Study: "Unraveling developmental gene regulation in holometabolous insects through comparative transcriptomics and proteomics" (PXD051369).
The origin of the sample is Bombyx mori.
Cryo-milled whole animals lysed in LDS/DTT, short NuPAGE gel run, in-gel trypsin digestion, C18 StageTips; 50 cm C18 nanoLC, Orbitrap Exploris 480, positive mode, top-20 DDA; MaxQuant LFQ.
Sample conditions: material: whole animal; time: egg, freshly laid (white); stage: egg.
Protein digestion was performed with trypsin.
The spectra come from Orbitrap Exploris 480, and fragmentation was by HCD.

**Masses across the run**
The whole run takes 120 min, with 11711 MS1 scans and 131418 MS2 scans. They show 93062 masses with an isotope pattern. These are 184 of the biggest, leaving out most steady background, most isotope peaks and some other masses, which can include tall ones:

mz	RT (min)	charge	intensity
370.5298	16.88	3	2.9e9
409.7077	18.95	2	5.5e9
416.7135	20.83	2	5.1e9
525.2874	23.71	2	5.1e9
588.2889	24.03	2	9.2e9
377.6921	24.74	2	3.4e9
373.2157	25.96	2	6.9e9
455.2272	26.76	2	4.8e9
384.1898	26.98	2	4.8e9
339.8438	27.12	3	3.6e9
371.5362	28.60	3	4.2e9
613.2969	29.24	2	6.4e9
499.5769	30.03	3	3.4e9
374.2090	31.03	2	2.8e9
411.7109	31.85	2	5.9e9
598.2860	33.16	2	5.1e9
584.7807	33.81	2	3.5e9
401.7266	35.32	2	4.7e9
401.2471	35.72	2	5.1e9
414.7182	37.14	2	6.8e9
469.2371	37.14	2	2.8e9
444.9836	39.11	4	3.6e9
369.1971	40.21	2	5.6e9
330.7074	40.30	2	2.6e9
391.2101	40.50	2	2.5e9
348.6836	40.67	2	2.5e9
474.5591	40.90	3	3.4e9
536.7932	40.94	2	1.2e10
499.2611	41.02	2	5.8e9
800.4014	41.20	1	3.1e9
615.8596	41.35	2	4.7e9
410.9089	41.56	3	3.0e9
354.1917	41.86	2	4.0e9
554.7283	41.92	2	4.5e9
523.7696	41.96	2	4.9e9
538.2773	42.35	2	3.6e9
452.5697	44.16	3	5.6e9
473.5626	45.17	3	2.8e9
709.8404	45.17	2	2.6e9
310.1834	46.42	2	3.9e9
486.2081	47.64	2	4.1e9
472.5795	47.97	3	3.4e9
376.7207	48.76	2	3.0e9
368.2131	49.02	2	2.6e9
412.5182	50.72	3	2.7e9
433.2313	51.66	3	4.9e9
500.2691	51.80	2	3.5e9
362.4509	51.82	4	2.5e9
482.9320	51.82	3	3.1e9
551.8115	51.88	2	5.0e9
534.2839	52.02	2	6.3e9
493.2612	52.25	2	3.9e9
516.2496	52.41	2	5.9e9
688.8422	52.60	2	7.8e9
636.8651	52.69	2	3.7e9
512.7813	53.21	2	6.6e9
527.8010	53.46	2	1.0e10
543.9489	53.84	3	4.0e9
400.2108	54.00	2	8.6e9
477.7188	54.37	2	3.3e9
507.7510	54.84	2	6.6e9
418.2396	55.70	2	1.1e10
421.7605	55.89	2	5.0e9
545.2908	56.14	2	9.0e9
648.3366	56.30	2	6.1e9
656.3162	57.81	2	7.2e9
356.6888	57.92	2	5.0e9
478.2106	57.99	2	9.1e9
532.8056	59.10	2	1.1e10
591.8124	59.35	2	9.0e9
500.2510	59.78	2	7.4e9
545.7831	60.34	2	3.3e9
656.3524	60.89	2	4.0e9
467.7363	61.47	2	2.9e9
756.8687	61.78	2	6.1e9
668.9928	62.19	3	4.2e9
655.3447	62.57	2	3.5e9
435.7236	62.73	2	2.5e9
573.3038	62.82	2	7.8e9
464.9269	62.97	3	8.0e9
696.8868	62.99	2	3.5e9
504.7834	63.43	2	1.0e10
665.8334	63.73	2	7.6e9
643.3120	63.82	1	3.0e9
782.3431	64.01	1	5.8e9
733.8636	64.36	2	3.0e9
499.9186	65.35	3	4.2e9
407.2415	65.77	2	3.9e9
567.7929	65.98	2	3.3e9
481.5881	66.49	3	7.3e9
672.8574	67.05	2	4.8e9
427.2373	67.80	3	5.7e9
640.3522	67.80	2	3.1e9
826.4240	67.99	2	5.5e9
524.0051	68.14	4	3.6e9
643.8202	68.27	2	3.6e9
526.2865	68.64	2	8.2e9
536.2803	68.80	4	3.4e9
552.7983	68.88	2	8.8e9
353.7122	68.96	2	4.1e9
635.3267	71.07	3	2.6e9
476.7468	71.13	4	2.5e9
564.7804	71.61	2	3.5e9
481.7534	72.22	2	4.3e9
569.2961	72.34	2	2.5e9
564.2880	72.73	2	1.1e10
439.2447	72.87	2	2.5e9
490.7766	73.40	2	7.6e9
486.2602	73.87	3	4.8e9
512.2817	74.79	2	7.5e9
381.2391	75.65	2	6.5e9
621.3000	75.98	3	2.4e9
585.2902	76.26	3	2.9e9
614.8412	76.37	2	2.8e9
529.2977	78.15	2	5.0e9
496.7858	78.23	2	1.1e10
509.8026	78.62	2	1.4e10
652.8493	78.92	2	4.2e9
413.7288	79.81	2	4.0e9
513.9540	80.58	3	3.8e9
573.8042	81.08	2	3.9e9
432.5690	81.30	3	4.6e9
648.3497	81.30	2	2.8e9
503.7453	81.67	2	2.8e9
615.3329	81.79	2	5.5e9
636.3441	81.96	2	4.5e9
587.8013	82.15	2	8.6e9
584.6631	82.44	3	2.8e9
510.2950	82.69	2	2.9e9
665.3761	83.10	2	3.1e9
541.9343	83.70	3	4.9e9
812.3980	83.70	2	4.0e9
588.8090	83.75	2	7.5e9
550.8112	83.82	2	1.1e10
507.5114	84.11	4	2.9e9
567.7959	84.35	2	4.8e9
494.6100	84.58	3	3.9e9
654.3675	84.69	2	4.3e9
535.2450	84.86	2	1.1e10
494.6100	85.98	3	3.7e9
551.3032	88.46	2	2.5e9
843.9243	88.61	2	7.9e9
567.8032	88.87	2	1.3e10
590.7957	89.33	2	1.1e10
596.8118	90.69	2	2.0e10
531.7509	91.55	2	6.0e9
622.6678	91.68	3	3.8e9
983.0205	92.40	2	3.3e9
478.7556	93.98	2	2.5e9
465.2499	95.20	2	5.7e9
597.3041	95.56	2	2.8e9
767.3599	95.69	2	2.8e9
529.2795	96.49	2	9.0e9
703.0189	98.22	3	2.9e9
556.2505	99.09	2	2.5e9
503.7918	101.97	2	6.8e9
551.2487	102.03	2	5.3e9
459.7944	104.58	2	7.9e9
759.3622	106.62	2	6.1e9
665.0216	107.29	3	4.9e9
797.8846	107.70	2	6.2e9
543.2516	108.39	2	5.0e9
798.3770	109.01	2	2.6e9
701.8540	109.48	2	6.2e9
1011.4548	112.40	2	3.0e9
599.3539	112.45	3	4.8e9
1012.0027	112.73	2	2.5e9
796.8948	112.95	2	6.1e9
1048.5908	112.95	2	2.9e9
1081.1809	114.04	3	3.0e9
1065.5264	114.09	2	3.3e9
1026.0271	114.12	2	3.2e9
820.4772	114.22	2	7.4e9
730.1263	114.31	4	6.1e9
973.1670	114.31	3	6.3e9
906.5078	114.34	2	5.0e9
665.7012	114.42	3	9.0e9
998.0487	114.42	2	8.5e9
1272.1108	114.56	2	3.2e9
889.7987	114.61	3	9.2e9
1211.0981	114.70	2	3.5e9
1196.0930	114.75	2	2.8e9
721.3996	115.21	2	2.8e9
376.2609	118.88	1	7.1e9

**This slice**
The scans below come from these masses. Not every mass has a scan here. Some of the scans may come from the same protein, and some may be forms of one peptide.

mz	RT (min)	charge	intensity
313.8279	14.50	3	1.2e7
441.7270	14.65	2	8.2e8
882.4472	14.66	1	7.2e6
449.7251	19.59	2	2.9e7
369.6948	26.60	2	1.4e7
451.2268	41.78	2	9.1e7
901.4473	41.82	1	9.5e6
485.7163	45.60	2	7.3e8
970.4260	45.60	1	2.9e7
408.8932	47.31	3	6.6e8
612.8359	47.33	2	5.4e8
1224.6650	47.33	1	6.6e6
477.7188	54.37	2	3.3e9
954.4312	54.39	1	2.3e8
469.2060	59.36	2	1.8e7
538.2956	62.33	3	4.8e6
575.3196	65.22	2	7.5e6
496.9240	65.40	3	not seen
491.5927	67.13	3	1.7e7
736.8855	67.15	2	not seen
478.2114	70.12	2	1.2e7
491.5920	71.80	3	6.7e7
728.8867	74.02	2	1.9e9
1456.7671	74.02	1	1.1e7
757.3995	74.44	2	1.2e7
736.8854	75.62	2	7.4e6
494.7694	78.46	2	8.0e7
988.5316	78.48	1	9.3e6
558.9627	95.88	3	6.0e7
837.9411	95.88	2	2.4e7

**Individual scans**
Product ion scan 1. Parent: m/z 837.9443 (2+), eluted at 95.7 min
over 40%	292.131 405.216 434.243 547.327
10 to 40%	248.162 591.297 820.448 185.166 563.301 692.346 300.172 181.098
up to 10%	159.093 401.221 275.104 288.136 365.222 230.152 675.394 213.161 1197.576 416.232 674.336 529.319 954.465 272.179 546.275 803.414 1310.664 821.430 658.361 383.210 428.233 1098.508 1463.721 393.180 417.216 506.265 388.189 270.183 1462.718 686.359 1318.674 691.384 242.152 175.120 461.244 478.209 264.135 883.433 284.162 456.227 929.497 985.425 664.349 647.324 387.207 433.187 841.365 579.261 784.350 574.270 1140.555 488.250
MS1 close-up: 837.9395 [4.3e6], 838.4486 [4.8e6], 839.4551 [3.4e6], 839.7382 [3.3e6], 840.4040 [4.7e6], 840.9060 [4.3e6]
Call: VIGSPEHYAWGIKAF, good
Annotation: 365.222 is y3+ | 1318.674 is y11+ | 1462.718 is y13+ | 213.161 is b2+ | 270.183 is b3+ | 883.433 is b8+ | 954.465 is b9+ | 1140.555 is b10+ | 1197.576 is b11+ | 1310.664 is b12+ | 185.166 is a2+ | 159.093 is immonium W | 1463.721 is y13+ M+1

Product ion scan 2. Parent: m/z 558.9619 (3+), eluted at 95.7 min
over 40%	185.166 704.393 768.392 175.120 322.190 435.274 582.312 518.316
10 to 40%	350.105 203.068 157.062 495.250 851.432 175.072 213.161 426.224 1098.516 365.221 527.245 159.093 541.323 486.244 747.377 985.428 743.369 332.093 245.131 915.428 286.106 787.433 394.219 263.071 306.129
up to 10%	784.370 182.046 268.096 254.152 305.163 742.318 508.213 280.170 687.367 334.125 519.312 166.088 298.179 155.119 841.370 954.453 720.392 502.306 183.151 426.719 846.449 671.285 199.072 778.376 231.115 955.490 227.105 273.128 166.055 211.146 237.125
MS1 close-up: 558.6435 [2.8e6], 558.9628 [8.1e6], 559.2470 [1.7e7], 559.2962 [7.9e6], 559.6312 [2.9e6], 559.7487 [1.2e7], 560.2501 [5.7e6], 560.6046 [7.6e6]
Call: VIGSPEHYAWGIKAF, good
Annotation: 166.088 is y1+ | 237.125 is y2+ | 365.221 is y3+ | 213.161 is b2+ | 185.166 is a2+ | 159.093 is immonium W
Further peaks fit a co-eluting peptide: SDM[+15.9949]WM[+15.9949]IFR (2+, m/z 559.25): 175.120 is y1+ | 203.068 is b2+ | 322.190 is y2+ | 350.105 is b3+ | 435.274 is y3+ | 582.312 is y4+ | 768.392 is y5+ | 915.428 is y6+

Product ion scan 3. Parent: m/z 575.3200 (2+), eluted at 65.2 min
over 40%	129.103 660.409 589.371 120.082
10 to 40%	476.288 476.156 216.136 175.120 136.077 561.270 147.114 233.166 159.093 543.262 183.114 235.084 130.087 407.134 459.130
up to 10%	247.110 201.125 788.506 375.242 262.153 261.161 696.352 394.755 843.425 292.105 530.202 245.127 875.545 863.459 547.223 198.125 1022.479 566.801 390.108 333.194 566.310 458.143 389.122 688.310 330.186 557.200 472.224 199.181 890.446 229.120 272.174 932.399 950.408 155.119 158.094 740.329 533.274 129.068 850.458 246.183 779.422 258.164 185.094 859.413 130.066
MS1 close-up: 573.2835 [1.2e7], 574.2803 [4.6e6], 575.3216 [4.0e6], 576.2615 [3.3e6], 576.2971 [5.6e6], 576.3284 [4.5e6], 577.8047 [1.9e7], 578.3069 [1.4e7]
Call: [-18.0106]-EYSKALTLSR, fair
Annotation: 175.120 is y1+ | 262.153 is y2+ | 375.242 is y3+ | 476.288 is y4+ | 589.371 is y5+ | 660.409 is y6+ | 788.506 is y7+ | 394.755 is y7++ | 875.545 is y8+ | 561.270 is b5+ | 158.094 is y1-NH3+ | 245.127 is y2-NH3+ | 472.224 is b4-H2O+ | 543.262 is b5-H2O+ | 247.110 is a2+ | 533.274 is a5+ | 566.310 is prec-H2O++ | 136.077 is immonium Y

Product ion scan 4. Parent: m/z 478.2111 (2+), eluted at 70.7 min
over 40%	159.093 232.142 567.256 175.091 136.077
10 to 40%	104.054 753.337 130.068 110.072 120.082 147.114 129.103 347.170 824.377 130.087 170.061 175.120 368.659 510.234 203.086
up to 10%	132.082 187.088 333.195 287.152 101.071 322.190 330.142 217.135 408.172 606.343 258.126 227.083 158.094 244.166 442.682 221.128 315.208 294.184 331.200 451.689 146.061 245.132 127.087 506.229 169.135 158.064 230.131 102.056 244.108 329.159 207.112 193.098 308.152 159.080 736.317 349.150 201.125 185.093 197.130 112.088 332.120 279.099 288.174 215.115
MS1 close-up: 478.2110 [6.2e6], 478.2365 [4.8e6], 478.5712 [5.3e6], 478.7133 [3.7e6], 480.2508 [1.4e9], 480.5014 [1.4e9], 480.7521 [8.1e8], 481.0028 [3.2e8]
Call: MAWGYN[+0.9840]GR, firm
Annotation: 175.120 is y1+ | 232.142 is y2+ | 347.170 is y3+ | 510.234 is y4+ | 567.256 is y5+ | 753.337 is y6+ | 824.377 is y7+ | 203.086 is b2+ | 158.094 is y1-NH3+ | 215.115 is y2-NH3+ | 329.159 is y3-H2O+ | 330.142 is y3-NH3+ | 736.317 is y6-NH3+ | 368.659 is y6-NH3++ | 175.091 is a2+ | 230.131 is internal-AW-CO | 244.108 is internal-WG | 258.126 is internal-AW | 279.099 is internal-YN[+0.9840] | 104.054 is immonium M | 112.088 is immonium R-NH3 | 136.077 is immonium Y | 159.093 is immonium W

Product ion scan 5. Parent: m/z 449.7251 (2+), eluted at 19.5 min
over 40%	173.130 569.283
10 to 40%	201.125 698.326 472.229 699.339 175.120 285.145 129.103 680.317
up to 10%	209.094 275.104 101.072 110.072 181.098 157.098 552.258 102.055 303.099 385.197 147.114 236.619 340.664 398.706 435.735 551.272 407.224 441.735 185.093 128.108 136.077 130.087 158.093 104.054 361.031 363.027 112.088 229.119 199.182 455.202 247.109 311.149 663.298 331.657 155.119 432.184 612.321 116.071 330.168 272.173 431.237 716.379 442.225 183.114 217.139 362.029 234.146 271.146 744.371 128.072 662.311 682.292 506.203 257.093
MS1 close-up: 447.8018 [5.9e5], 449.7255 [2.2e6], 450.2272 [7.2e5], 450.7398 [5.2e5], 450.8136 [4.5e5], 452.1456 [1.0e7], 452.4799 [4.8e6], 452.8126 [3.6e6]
Call: TVEPSGH[+15.9949]R, fair
Annotation: 175.120 is y1+ | 385.197 is y3+ | 472.229 is y4+ | 236.619 is y4++ | 569.283 is y5+ | 285.145 is y5++ | 698.326 is y6+ | 201.125 is b2+ | 330.168 is b3+ | 158.093 is y1-NH3+ | 311.149 is y2-NH3+ | 455.202 is y4-NH3+ | 551.272 is y5-H2O+ | 552.258 is y5-NH3+ | 680.317 is y6-H2O+ | 340.664 is y6-H2O++ | 183.114 is b2-H2O+ | 173.130 is a2+ | 157.098 is internal-PS-CO | 185.093 is internal-PS | 229.119 is internal-VE | 102.055 is immonium E | 110.072 is immonium H | 112.088 is immonium R-NH3

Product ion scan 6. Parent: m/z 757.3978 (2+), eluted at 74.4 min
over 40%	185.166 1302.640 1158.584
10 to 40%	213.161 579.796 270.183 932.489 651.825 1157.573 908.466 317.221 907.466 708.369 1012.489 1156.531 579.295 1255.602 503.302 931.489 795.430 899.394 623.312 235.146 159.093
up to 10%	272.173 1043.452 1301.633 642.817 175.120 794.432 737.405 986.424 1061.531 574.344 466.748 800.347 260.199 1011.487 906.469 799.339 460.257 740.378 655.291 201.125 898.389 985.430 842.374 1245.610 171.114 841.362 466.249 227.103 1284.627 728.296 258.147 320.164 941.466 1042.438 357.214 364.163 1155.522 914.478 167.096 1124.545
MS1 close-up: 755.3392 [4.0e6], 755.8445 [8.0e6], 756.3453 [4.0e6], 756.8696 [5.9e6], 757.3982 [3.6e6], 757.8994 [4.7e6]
Relative to scan 1, the neutral mass is about 161.09 Da lighter. Shared peaks include scan 1's b2+ and b3+. Shifted by that mass: that scan's y11+ to 1157.573 (y9+ here), y13+ to 1301.633 (y11+ here).
Call: VIGSPEH[+57.0215]YAWGIK, fair
Annotation: 260.199 is y2+ | 317.221 is y3+ | 503.302 is y4+ | 574.344 is y5+ | 737.405 is y6+ | 931.489 is y7+ | 466.249 is y7++ | 1157.573 is y9+ | 579.295 is y9++ | 1301.633 is y11+ | 213.161 is b2+ | 270.183 is b3+ | 357.214 is b4+ | 1011.487 is b9+ | 1284.627 is y11-NH3+ | 642.817 is y11-NH3++ | 185.166 is a2+ | 258.147 is internal-IGS | 655.291 is internal-PEH[+57.0215]YA | 159.093 is immonium W

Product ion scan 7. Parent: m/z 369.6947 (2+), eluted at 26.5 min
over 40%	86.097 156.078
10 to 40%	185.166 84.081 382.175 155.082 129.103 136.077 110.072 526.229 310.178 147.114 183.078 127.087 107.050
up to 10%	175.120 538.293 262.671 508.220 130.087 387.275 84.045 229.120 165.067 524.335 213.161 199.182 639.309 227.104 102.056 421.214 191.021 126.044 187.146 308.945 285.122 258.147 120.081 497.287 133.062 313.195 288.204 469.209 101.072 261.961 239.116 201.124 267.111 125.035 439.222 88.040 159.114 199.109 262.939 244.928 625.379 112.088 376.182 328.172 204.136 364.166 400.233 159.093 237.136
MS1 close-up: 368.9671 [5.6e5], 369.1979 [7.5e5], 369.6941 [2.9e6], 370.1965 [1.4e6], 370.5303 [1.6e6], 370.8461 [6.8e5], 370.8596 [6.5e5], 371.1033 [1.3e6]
Compared with scan 1, this peptide measures about 936.50 Da lighter. Recurring here: scan 1's b2+. Moved by the same mass: that scan's y11+ to 382.175 (y3+ here), y13+ to 526.229 (y5+ here).
Call: VIGSPEH, firm
Annotation: 156.078 is y1+ | 285.122 is y2+ | 382.175 is y3+ | 469.209 is y4+ | 526.229 is y5+ | 639.309 is y6+ | 213.161 is b2+ | 267.111 is y2-H2O+ | 364.166 is y3-H2O+ | 508.220 is y5-H2O+ | 185.166 is a2+ | 199.109 is internal-PE-CO | 227.104 is internal-PE | 258.147 is internal-IGS | 84.045 is immonium E-H2O | 86.097 is immonium L/I | 102.056 is immonium E | 110.072 is immonium H

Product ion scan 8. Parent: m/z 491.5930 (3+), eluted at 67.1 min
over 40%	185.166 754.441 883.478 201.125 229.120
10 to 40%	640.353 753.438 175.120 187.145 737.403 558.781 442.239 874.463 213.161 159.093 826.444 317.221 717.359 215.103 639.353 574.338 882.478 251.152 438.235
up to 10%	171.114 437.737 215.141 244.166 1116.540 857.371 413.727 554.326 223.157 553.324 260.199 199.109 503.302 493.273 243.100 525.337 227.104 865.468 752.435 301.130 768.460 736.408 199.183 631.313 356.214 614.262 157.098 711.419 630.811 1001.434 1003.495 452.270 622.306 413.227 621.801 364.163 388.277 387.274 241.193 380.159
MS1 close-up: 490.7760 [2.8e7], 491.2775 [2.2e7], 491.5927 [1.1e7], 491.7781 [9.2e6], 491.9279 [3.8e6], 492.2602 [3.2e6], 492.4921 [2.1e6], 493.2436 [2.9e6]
Call: VIGSP[+15.9949]EHYAWGIK, fair
Annotation: 260.199 is y2+ | 317.221 is y3+ | 503.302 is y4+ | 574.338 is y5+ | 737.403 is y6+ | 874.463 is y7+ | 437.737 is y7++ | 558.781 is y9++ | 630.811 is y11++ | 213.161 is b2+ | 621.801 is y11-H2O++ | 185.166 is a2+ | 380.159 is internal-P[+15.9949]EH | 614.262 is internal-P[+15.9949]EHYA | 159.093 is immonium W | 438.235 is y7++ M+1 | 622.306 is y11-H2O++ M+1 | 631.313 is y11++ M+1

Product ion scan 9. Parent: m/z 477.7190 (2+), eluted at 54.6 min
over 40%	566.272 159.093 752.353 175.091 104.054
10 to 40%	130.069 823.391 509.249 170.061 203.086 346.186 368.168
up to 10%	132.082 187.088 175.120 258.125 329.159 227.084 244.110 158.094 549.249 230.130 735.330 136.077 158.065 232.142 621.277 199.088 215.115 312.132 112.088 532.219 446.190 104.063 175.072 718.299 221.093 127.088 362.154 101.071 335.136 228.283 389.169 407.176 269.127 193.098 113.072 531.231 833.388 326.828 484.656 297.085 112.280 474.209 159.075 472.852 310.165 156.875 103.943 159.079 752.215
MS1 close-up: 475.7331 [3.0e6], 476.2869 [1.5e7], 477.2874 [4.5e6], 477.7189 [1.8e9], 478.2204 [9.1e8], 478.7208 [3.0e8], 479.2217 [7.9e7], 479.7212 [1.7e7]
Against scan 4, the neutral mass is about 0.98 Da lighter. Recurring here: that scan's b2+, y1+ and y2+. Shifted by that mass: that scan's y3+ to 346.186, y4+ to 509.249, y5+ to 566.272, y6+ to 752.353, y7+ to 823.391.
Call: MAWGYNGR, firm
Annotation: 175.120 is y1+ | 232.142 is y2+ | 346.186 is y3+ | 509.249 is y4+ | 566.272 is y5+ | 752.353 is y6+ | 823.391 is y7+ | 203.086 is b2+ | 389.169 is b3+ | 446.190 is b4+ | 158.094 is y1-NH3+ | 215.115 is y2-NH3+ | 329.159 is y3-NH3+ | 549.249 is y5-NH3+ | 735.330 is y6-NH3+ | 368.168 is y6-NH3++ | 175.091 is a2+ | 193.098 is internal-GY-CO | 221.093 is internal-GY | 230.130 is internal-AW-CO | 244.110 is internal-WG | 258.125 is internal-AW | 335.136 is internal-GYN | 407.176 is internal-WGY | 104.054 is immonium M | 112.088 is immonium R-NH3 | 136.077 is immonium Y | 159.093 is immonium W

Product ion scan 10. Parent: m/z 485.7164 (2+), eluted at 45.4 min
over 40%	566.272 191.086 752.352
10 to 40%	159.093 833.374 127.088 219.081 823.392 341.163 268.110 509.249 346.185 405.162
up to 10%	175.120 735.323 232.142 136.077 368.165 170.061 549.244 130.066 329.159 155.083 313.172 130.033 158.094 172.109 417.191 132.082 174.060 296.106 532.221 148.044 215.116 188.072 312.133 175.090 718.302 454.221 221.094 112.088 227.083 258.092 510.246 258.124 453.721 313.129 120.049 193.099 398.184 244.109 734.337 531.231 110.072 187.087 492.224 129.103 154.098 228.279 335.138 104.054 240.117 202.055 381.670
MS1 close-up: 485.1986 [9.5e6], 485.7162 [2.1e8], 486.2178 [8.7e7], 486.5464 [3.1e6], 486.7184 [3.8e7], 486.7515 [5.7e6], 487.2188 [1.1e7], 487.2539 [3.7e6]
Compared with scan 9, this peptide measures about 15.99 Da heavier. Recurring here: scan 9's y1+, y2+, y3+, y4+, y5+, y6+ and y7+. Moved by the same mass: that scan's b2+ to 219.081, b3+ to 405.162.
Call: M[+15.9949]AWGYNGR, firm
Annotation: 175.120 is y1+ | 232.142 is y2+ | 346.185 is y3+ | 509.249 is y4+ | 566.272 is y5+ | 752.352 is y6+ | 823.392 is y7+ | 219.081 is b2+ | 405.162 is b3+ | 158.094 is y1-NH3+ | 215.116 is y2-NH3+ | 329.159 is y3-NH3+ | 492.224 is y4-NH3+ | 549.244 is y5-NH3+ | 735.323 is y6-NH3+ | 368.165 is y6-NH3++ | 155.083 is b2-CH4SO+ | 341.163 is b3-CH4SO+ | 398.184 is b4-CH4SO+ | 120.049 is a1+ | 191.086 is a2+ | 193.099 is internal-GY-CO | 221.094 is internal-GY | 244.109 is internal-WG | 258.124 is internal-AW | 335.138 is internal-GYN | 104.054 is immonium M | 112.088 is immonium R-NH3 | 136.077 is immonium Y | 159.093 is immonium W

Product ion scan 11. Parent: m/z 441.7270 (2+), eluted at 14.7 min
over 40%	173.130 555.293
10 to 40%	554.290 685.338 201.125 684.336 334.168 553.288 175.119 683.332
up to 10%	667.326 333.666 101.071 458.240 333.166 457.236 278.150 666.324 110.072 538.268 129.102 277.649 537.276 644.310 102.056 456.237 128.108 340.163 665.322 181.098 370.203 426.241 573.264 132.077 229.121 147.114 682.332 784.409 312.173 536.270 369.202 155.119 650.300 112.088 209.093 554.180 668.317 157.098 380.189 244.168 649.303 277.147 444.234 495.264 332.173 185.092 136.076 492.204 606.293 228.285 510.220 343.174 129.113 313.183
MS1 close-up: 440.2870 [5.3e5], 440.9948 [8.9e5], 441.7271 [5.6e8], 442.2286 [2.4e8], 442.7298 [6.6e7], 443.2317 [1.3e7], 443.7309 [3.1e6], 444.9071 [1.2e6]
Call: TVEPSGHR, firm
Annotation: 175.119 is y1+ | 369.202 is y3+ | 456.237 is y4+ | 553.288 is y5+ | 277.147 is y5++ | 682.332 is y6+ | 201.125 is b2+ | 173.130 is a2+ | 102.056 is immonium E | 110.072 is immonium H | 112.088 is immonium R-NH3 | 129.113 is immonium R

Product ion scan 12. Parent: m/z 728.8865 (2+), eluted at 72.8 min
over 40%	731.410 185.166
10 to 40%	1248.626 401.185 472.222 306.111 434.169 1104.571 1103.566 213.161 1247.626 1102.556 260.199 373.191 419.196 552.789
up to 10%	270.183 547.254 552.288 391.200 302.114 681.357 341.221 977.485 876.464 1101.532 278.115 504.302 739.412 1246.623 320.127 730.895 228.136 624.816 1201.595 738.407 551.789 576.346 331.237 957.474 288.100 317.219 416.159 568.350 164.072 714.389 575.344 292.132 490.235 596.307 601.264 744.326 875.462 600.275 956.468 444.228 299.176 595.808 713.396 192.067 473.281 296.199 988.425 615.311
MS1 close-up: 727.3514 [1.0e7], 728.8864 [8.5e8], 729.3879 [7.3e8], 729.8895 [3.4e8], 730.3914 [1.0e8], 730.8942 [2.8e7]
Call: VIGSPEHYAWGIK, good
Annotation: 260.199 is y2+ | 317.219 is y3+ | 213.161 is b2+ | 270.183 is b3+ | 185.166 is a2+

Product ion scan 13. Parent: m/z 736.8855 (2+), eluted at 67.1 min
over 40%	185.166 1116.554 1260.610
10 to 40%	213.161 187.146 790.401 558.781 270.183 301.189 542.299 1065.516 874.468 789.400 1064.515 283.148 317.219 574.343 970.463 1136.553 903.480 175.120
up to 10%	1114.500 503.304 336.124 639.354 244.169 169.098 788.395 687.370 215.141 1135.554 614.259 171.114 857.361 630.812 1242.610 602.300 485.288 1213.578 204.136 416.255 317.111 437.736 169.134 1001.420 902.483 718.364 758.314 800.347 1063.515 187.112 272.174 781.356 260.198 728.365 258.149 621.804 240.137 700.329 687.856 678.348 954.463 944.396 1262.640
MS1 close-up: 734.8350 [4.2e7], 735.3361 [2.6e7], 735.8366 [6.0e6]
Against scan 12, this peptide measures about 16.00 Da heavier. Shared peaks include that scan's b2+, b3+, y2+ and y3+.
Call: VIGSP[+15.9949]EHYAWGIK, fair
Annotation: 260.198 is y2+ | 317.219 is y3+ | 503.304 is y4+ | 574.343 is y5+ | 874.468 is y7+ | 437.736 is y7++ | 1116.554 is y9+ | 558.781 is y9++ | 602.300 is y10++ | 1260.610 is y11+ | 630.812 is y11++ | 213.161 is b2+ | 270.183 is b3+ | 970.463 is b9+ | 1213.578 is b11+ | 485.288 is y4-H2O+ | 1242.610 is y11-H2O+ | 621.804 is y11-H2O++ | 678.348 is y12-H2O++ | 718.364 is b7-H2O+ | 185.166 is a2+ | 728.365 is prec-NH3++ | 171.114 is internal-IG | 240.137 is internal-IGS-H2O | 258.149 is internal-IGS | 614.259 is internal-P[+15.9949]EHYA | 800.347 is internal-P[+15.9949]EHYAW

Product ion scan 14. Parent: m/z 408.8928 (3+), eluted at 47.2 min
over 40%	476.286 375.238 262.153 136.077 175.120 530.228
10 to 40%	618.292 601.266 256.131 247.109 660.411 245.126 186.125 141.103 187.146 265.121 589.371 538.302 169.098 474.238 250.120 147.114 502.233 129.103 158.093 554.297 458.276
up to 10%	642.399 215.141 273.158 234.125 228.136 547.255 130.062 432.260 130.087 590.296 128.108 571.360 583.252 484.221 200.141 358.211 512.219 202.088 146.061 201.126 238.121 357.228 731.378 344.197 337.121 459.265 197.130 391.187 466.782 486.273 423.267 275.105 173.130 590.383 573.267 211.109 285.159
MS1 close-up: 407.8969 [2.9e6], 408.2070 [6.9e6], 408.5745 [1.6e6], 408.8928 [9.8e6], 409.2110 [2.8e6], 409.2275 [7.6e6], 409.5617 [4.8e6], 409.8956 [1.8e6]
Call: EYSK[+57.0215]ALTLSR, good
Annotation: 175.120 is y1+ | 262.153 is y2+ | 375.238 is y3+ | 476.286 is y4+ | 589.371 is y5+ | 660.411 is y6+ | 423.267 is y7++ | 466.782 is y8++ | 158.093 is y1-NH3+ | 245.126 is y2-NH3+ | 357.228 is y3-H2O+ | 358.211 is y3-NH3+ | 458.276 is y4-H2O+ | 571.360 is y5-H2O+ | 642.399 is y6-H2O+ | 275.105 is b2-H2O+ | 547.255 is b4-H2O+ | 618.292 is b5-H2O+ | 731.378 is b6-H2O+ | 265.121 is a2+ | 173.130 is internal-LS-CO | 187.146 is internal-LT-CO | 197.130 is internal-LT-H2O | 201.126 is internal-LS | 215.141 is internal-LT | 273.158 is internal-SK[+57.0215] | 344.197 is internal-SK[+57.0215]A | 136.077 is immonium Y

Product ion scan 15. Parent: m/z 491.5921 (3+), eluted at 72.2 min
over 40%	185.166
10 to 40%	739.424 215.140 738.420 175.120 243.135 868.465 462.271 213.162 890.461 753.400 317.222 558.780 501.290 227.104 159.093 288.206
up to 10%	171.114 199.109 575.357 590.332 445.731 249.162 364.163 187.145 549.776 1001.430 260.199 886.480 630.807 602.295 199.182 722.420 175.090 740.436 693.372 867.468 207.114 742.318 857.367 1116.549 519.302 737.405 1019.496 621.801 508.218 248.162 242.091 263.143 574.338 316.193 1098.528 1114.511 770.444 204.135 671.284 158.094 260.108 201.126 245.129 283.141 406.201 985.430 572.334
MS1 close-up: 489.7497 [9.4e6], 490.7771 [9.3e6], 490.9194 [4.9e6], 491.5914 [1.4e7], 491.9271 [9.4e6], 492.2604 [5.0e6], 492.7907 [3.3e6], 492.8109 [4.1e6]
Relative to scan 12, this peptide measures about 16.00 Da heavier. Recurring here: that scan's b2+, y2+ and y3+.
Call: VIGSPEHYAW[+15.9949]GIK, fair
Annotation: 260.199 is y2+ | 317.222 is y3+ | 519.302 is y4+ | 590.332 is y5+ | 753.400 is y6+ | 890.461 is y7+ | 445.731 is y7++ | 1019.496 is y8+ | 1116.549 is y9+ | 558.780 is y9++ | 602.295 is y10++ | 630.807 is y11++ | 213.162 is b2+ | 1098.528 is y9-H2O+ | 549.776 is y9-H2O++ | 621.801 is y11-H2O++ | 185.166 is a2+ | 364.163 is internal-PEH | 159.093 is immonium W

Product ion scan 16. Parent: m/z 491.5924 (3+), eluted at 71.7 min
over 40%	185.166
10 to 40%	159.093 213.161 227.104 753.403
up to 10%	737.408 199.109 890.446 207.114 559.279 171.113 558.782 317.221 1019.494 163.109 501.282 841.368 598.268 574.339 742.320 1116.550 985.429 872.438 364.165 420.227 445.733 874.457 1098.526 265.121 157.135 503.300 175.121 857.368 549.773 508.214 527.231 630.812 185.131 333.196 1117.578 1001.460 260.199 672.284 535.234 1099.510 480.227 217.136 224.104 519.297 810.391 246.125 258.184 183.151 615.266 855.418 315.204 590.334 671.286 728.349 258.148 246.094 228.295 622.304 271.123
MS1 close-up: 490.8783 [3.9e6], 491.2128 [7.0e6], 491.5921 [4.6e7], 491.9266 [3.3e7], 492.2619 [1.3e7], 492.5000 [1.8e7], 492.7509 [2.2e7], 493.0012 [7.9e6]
Call: VIGSPEH[+15.9949]YAWGIK, tentative / VIGSPEHYAW[+15.9949]GIK, speculative
The doubt is over which residue is modified.
Annotation (top candidate): 260.199 is y2+ | 317.221 is y3+ | 503.300 is y4+ | 574.339 is y5+ | 737.408 is y6+ | 890.446 is y7+ | 445.733 is y7++ | 1019.494 is y8+ | 1116.550 is y9+ | 558.782 is y9++ | 630.812 is y11++ | 213.161 is b2+ | 549.773 is y9-H2O++ | 622.304 is y11-NH3++ | 185.166 is a2+ | 171.113 is internal-IG | 199.109 is internal-PE-CO | 227.104 is internal-PE | 258.148 is internal-IGS | 159.093 is immonium W | 559.279 is y9++ M+1

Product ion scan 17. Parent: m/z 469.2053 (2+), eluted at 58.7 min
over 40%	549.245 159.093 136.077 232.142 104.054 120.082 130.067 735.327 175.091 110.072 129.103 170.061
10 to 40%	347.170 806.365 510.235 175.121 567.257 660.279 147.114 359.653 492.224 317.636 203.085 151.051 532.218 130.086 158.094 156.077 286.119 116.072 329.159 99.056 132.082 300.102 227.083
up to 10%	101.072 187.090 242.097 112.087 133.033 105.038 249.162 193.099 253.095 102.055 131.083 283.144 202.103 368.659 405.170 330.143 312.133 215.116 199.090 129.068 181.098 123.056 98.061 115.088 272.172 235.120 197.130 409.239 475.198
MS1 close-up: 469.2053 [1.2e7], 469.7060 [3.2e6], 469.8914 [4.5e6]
Against scan 9, the neutral mass is about 17.03 Da lighter. Recurring here: that scan's b2+, y1+ and y2+. Moved by the same mass: scan 9's y3+ to 329.159, y4+ to 492.224, y5+ to 549.245, y6+ to 735.327, y7+ to 806.365.
Call: MAWGYN[-17.0265]GR, fair
Annotation: 175.121 is y1+ | 232.142 is y2+ | 329.159 is y3+ | 492.224 is y4+ | 549.245 is y5+ | 735.327 is y6+ | 806.365 is y7+ | 203.085 is b2+ | 158.094 is y1-NH3+ | 215.116 is y2-NH3+ | 312.133 is y3-NH3+ | 475.198 is y4-NH3+ | 532.218 is y5-NH3+ | 359.653 is y6-NH3++ | 175.091 is a2+ | 104.054 is immonium M | 112.087 is immonium R-NH3 | 136.077 is immonium Y | 159.093 is immonium W

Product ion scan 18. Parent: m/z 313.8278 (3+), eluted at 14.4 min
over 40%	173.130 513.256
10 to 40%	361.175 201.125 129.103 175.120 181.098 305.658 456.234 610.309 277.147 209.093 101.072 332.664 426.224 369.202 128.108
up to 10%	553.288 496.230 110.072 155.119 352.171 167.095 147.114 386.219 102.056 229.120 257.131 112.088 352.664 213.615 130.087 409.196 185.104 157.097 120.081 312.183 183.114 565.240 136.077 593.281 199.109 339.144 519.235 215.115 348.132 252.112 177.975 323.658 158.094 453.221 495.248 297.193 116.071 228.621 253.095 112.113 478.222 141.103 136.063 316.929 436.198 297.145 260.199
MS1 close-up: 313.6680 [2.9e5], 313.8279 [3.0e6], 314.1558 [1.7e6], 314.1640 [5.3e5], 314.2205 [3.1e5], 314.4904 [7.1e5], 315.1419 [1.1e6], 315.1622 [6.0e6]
Compared with scan 11, this peptide measures about 57.02 Da heavier. Shared peaks include scan 11's b2+ and y1+. Shifted by that mass, divided by the ion's charge: scan 11's y3+ to 426.224, y4+ to 513.256, y5+ to 610.309, y5++ to 305.658.
Call: TVEPSGH[+57.0215]R, fair
Annotation: 175.120 is y1+ | 369.202 is y2+ | 185.104 is y2++ | 426.224 is y3+ | 213.615 is y3++ | 513.256 is y4+ | 257.131 is y4++ | 610.309 is y5+ | 305.658 is y5++ | 201.125 is b2+ | 158.094 is y1-NH3+ | 352.171 is y2-NH3+ | 409.196 is y3-NH3+ | 495.248 is y4-H2O+ | 496.230 is y4-NH3+ | 593.281 is y5-NH3+ | 297.145 is y5-NH3++ | 361.175 is y6-H2O++ | 183.114 is b2-H2O+ | 173.130 is a2+ | 229.120 is internal-VE | 252.112 is internal-GH[+57.0215] | 339.144 is internal-SGH[+57.0215] | 436.198 is internal-PSGH[+57.0215] | 102.056 is immonium E | 110.072 is immonium H | 112.088 is immonium R-NH3

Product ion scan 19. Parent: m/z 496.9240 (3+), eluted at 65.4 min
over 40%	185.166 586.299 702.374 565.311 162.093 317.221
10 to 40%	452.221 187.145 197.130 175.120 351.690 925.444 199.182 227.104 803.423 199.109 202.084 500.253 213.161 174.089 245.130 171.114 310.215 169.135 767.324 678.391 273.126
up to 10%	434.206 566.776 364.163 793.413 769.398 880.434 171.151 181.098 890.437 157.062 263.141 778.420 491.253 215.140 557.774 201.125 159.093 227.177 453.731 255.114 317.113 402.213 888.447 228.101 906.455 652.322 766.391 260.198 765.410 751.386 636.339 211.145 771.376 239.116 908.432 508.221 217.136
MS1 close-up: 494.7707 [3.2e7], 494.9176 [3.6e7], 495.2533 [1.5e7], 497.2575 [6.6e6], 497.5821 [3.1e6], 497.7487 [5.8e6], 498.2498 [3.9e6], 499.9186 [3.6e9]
Against scan 12, this peptide measures about 31.99 Da heavier. The peaks in common include that scan's b2+, y2+ and y3+.
Call: VIGSPEHYAW[+31.9898]GIK, fair
Annotation: 260.198 is y2+ | 317.221 is y3+ | 769.398 is y6+ | 906.455 is y7+ | 453.731 is y7++ | 566.776 is y9++ | 213.161 is b2+ | 557.774 is y9-H2O++ | 185.166 is a2+ | 491.253 is prec-NH3+++ | 364.163 is internal-PEH | 159.093 is immonium W

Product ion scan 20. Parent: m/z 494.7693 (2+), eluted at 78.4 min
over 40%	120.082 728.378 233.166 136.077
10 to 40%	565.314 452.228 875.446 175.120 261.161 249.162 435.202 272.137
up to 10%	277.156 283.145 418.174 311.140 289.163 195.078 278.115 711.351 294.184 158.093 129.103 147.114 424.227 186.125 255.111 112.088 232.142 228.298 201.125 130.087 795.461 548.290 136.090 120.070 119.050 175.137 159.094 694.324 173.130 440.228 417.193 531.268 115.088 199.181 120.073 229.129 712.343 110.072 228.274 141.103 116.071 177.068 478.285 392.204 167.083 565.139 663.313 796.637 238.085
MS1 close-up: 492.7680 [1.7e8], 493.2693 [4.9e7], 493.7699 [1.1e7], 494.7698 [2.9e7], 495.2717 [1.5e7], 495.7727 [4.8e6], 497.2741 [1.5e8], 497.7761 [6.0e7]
Call: LFYIYNR, firm
Annotation: 175.120 is y1+ | 289.163 is y2+ | 452.228 is y3+ | 565.314 is y4+ | 728.378 is y5+ | 875.446 is y6+ | 261.161 is b2+ | 424.227 is b3+ | 158.093 is y1-NH3+ | 272.137 is y2-NH3+ | 435.202 is y3-NH3+ | 548.290 is y4-NH3+ | 711.351 is y5-NH3+ | 233.166 is a2+ | 249.162 is internal-YI-CO | 277.156 is internal-YI | 278.115 is internal-YN | 283.145 is internal-FY-CO | 311.140 is internal-FY | 112.088 is immonium R-NH3 | 120.082 is immonium F | 136.077 is immonium Y

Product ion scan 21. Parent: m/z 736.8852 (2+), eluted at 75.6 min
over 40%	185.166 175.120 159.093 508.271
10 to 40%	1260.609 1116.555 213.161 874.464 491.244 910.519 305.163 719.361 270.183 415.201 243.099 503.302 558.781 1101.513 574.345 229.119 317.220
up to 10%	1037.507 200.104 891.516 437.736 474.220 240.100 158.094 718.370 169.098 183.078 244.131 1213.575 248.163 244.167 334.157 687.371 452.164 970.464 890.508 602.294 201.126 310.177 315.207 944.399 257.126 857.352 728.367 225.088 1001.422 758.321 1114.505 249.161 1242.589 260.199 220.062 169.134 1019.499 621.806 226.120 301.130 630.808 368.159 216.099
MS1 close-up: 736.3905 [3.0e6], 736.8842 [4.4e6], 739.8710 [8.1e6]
Against scan 12, the neutral mass is about 16.00 Da heavier. Recurring here: scan 12's b2+, b3+, y2+ and y3+.
Call: VIGSP[+15.9949]EHYAWGIK, tentative
Annotation: 260.199 is y2+ | 317.220 is y3+ | 503.302 is y4+ | 874.464 is y7+ | 437.736 is y7++ | 1116.555 is y9+ | 558.781 is y9++ | 602.294 is y10++ | 1260.609 is y11+ | 630.808 is y11++ | 213.161 is b2+ | 270.183 is b3+ | 970.464 is b9+ | 1213.575 is b11+ | 1242.589 is y11-H2O+ | 621.806 is y11-H2O++ | 185.166 is a2+ | 728.367 is prec-NH3++ | 225.088 is internal-P[+15.9949]E-H2O | 243.099 is internal-P[+15.9949]E | 301.130 is internal-HY | 159.093 is immonium W

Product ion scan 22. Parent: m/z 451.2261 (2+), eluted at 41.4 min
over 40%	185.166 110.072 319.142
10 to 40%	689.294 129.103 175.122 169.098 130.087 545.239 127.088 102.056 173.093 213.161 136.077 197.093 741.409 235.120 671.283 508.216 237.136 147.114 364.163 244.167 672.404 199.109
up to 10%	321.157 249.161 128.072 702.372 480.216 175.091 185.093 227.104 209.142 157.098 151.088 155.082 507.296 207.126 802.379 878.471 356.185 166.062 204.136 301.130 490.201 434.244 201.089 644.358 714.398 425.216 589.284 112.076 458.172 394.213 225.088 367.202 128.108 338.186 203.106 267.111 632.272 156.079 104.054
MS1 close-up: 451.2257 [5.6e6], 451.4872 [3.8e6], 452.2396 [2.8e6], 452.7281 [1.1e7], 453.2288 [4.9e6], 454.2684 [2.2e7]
Compared with scan 7, the neutral mass is about 163.06 Da heavier. Recurring here: that scan's b2+. Moved by the same mass: that scan's y1+ to 319.142 (y2+ here), y3+ to 545.239 (y4+ here), y4+ to 632.272 (y5+ here), y5+ to 689.294 (y6+ here), y6+ to 802.379 (y7+ here).
Call: VIGSPEHY, firm
Annotation: 319.142 is y2+ | 545.239 is y4+ | 632.272 is y5+ | 689.294 is y6+ | 802.379 is y7+ | 213.161 is b2+ | 301.130 is y2-H2O+ | 671.283 is y6-H2O+ | 185.166 is a2+ | 364.163 is internal-PEH | 102.056 is immonium E | 110.072 is immonium H | 136.077 is immonium Y

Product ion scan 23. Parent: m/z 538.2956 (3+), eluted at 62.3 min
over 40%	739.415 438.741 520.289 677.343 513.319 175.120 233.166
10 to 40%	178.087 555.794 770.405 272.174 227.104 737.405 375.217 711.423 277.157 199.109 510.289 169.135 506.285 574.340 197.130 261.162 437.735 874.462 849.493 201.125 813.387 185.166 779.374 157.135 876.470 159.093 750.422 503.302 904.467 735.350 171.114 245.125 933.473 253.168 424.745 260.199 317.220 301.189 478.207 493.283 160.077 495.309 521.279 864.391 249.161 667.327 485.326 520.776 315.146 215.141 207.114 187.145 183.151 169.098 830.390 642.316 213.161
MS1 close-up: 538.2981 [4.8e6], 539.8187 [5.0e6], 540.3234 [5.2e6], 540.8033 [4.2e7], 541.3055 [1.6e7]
Call: RVIGSPEHYAWGIK, firm
Annotation: 260.199 is y2+ | 317.220 is y3+ | 503.302 is y4+ | 574.340 is y5+ | 737.405 is y6+ | 874.462 is y7+ | 437.735 is y7++ | 513.319 is b5+ | 739.415 is b7+ | 876.470 is b8+ | 438.741 is b8++ | 555.794 is b10++ | 677.343 is b12++ | 495.309 is b5-H2O+ | 485.326 is a5+ | 711.423 is a7+ | 315.146 is internal-AWG | 159.093 is immonium W

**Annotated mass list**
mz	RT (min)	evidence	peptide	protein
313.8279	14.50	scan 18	TVEPSGH[+57.0215]R (uncertain)	LP3 (or a close relative), if the peptide is right
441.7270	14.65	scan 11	TVEPSGHR	LP3 (or a close relative)
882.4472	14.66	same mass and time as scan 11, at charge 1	TVEPSGHR	LP3 (or a close relative)
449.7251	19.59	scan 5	TVEPSGH[+15.9949]R (uncertain)	LP3 (or a close relative), if the peptide is right
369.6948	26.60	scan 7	VIGSPEH	LP3 (or a close relative)
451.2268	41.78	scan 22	VIGSPEHY	LP3 (or a close relative)
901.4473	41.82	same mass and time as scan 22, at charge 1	VIGSPEHY	LP3 (or a close relative)
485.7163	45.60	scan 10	M[+15.9949]AWGYNGR	LP3 (or a close relative)
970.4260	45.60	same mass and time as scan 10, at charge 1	M[+15.9949]AWGYNGR	LP3 (or a close relative)
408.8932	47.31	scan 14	EYSK[+57.0215]ALTLSR	LP3 (or a close relative)
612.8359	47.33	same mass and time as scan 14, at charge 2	EYSK[+57.0215]ALTLSR	LP3 (or a close relative)
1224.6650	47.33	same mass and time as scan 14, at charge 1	EYSK[+57.0215]ALTLSR	LP3 (or a close relative)
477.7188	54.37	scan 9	MAWGYNGR	LP3 (or a close relative)
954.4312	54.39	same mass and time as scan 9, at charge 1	MAWGYNGR	LP3 (or a close relative)
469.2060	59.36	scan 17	MAWGYN[-17.0265]GR (uncertain)	LP3 (or a close relative), if the peptide is right
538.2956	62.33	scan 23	RVIGSPEHYAWGIK	LP3 (or a close relative)
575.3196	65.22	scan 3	[-18.0106]-EYSKALTLSR (uncertain)	LP3 (or a close relative), if the peptide is right
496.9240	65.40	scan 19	VIGSPEHYAW[+31.9898]GIK (uncertain)	LP3 (or a close relative), if the peptide is right
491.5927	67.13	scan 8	VIGSP[+15.9949]EHYAWGIK (uncertain)	LP3 (or a close relative), if the peptide is right
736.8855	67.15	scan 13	VIGSP[+15.9949]EHYAWGIK (uncertain)	LP3 (or a close relative), if the peptide is right
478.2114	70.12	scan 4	MAWGYN[+0.9840]GR	LP3 (or a close relative)
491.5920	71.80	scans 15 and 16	VIGSPEHYAW[+15.9949]GIK (uncertain)	LP3 (or a close relative), if the peptide is right
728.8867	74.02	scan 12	VIGSPEHYAWGIK	LP3 (or a close relative)
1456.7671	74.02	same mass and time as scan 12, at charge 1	VIGSPEHYAWGIK	LP3 (or a close relative)
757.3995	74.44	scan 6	VIGSPEH[+57.0215]YAWGIK (uncertain)	LP3 (or a close relative), if the peptide is right
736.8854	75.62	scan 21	VIGSP[+15.9949]EHYAWGIK (uncertain)	LP3 (or a close relative), if the peptide is right
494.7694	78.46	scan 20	LFYIYNR	LP3 (or a close relative)
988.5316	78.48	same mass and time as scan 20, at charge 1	LFYIYNR	LP3 (or a close relative)
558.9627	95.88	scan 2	VIGSPEHYAWGIKAF	LP3 (or a close relative)
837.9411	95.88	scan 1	VIGSPEHYAWGIKAF	LP3 (or a close relative)

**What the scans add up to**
- Scans 1, 2, 4, 7, 9, 10, 11, 12, 14, 20, 22 and 23: 9 peptides of Low molecular mass lipoprotein 3 (LP3, Q00802). These scans cover residues 209-256 of its 256 residues. Each could also come from a close relative. Scans 3, 5, 6, 8, 13, 15, 16, 17, 18, 19 and 21 may belong here too.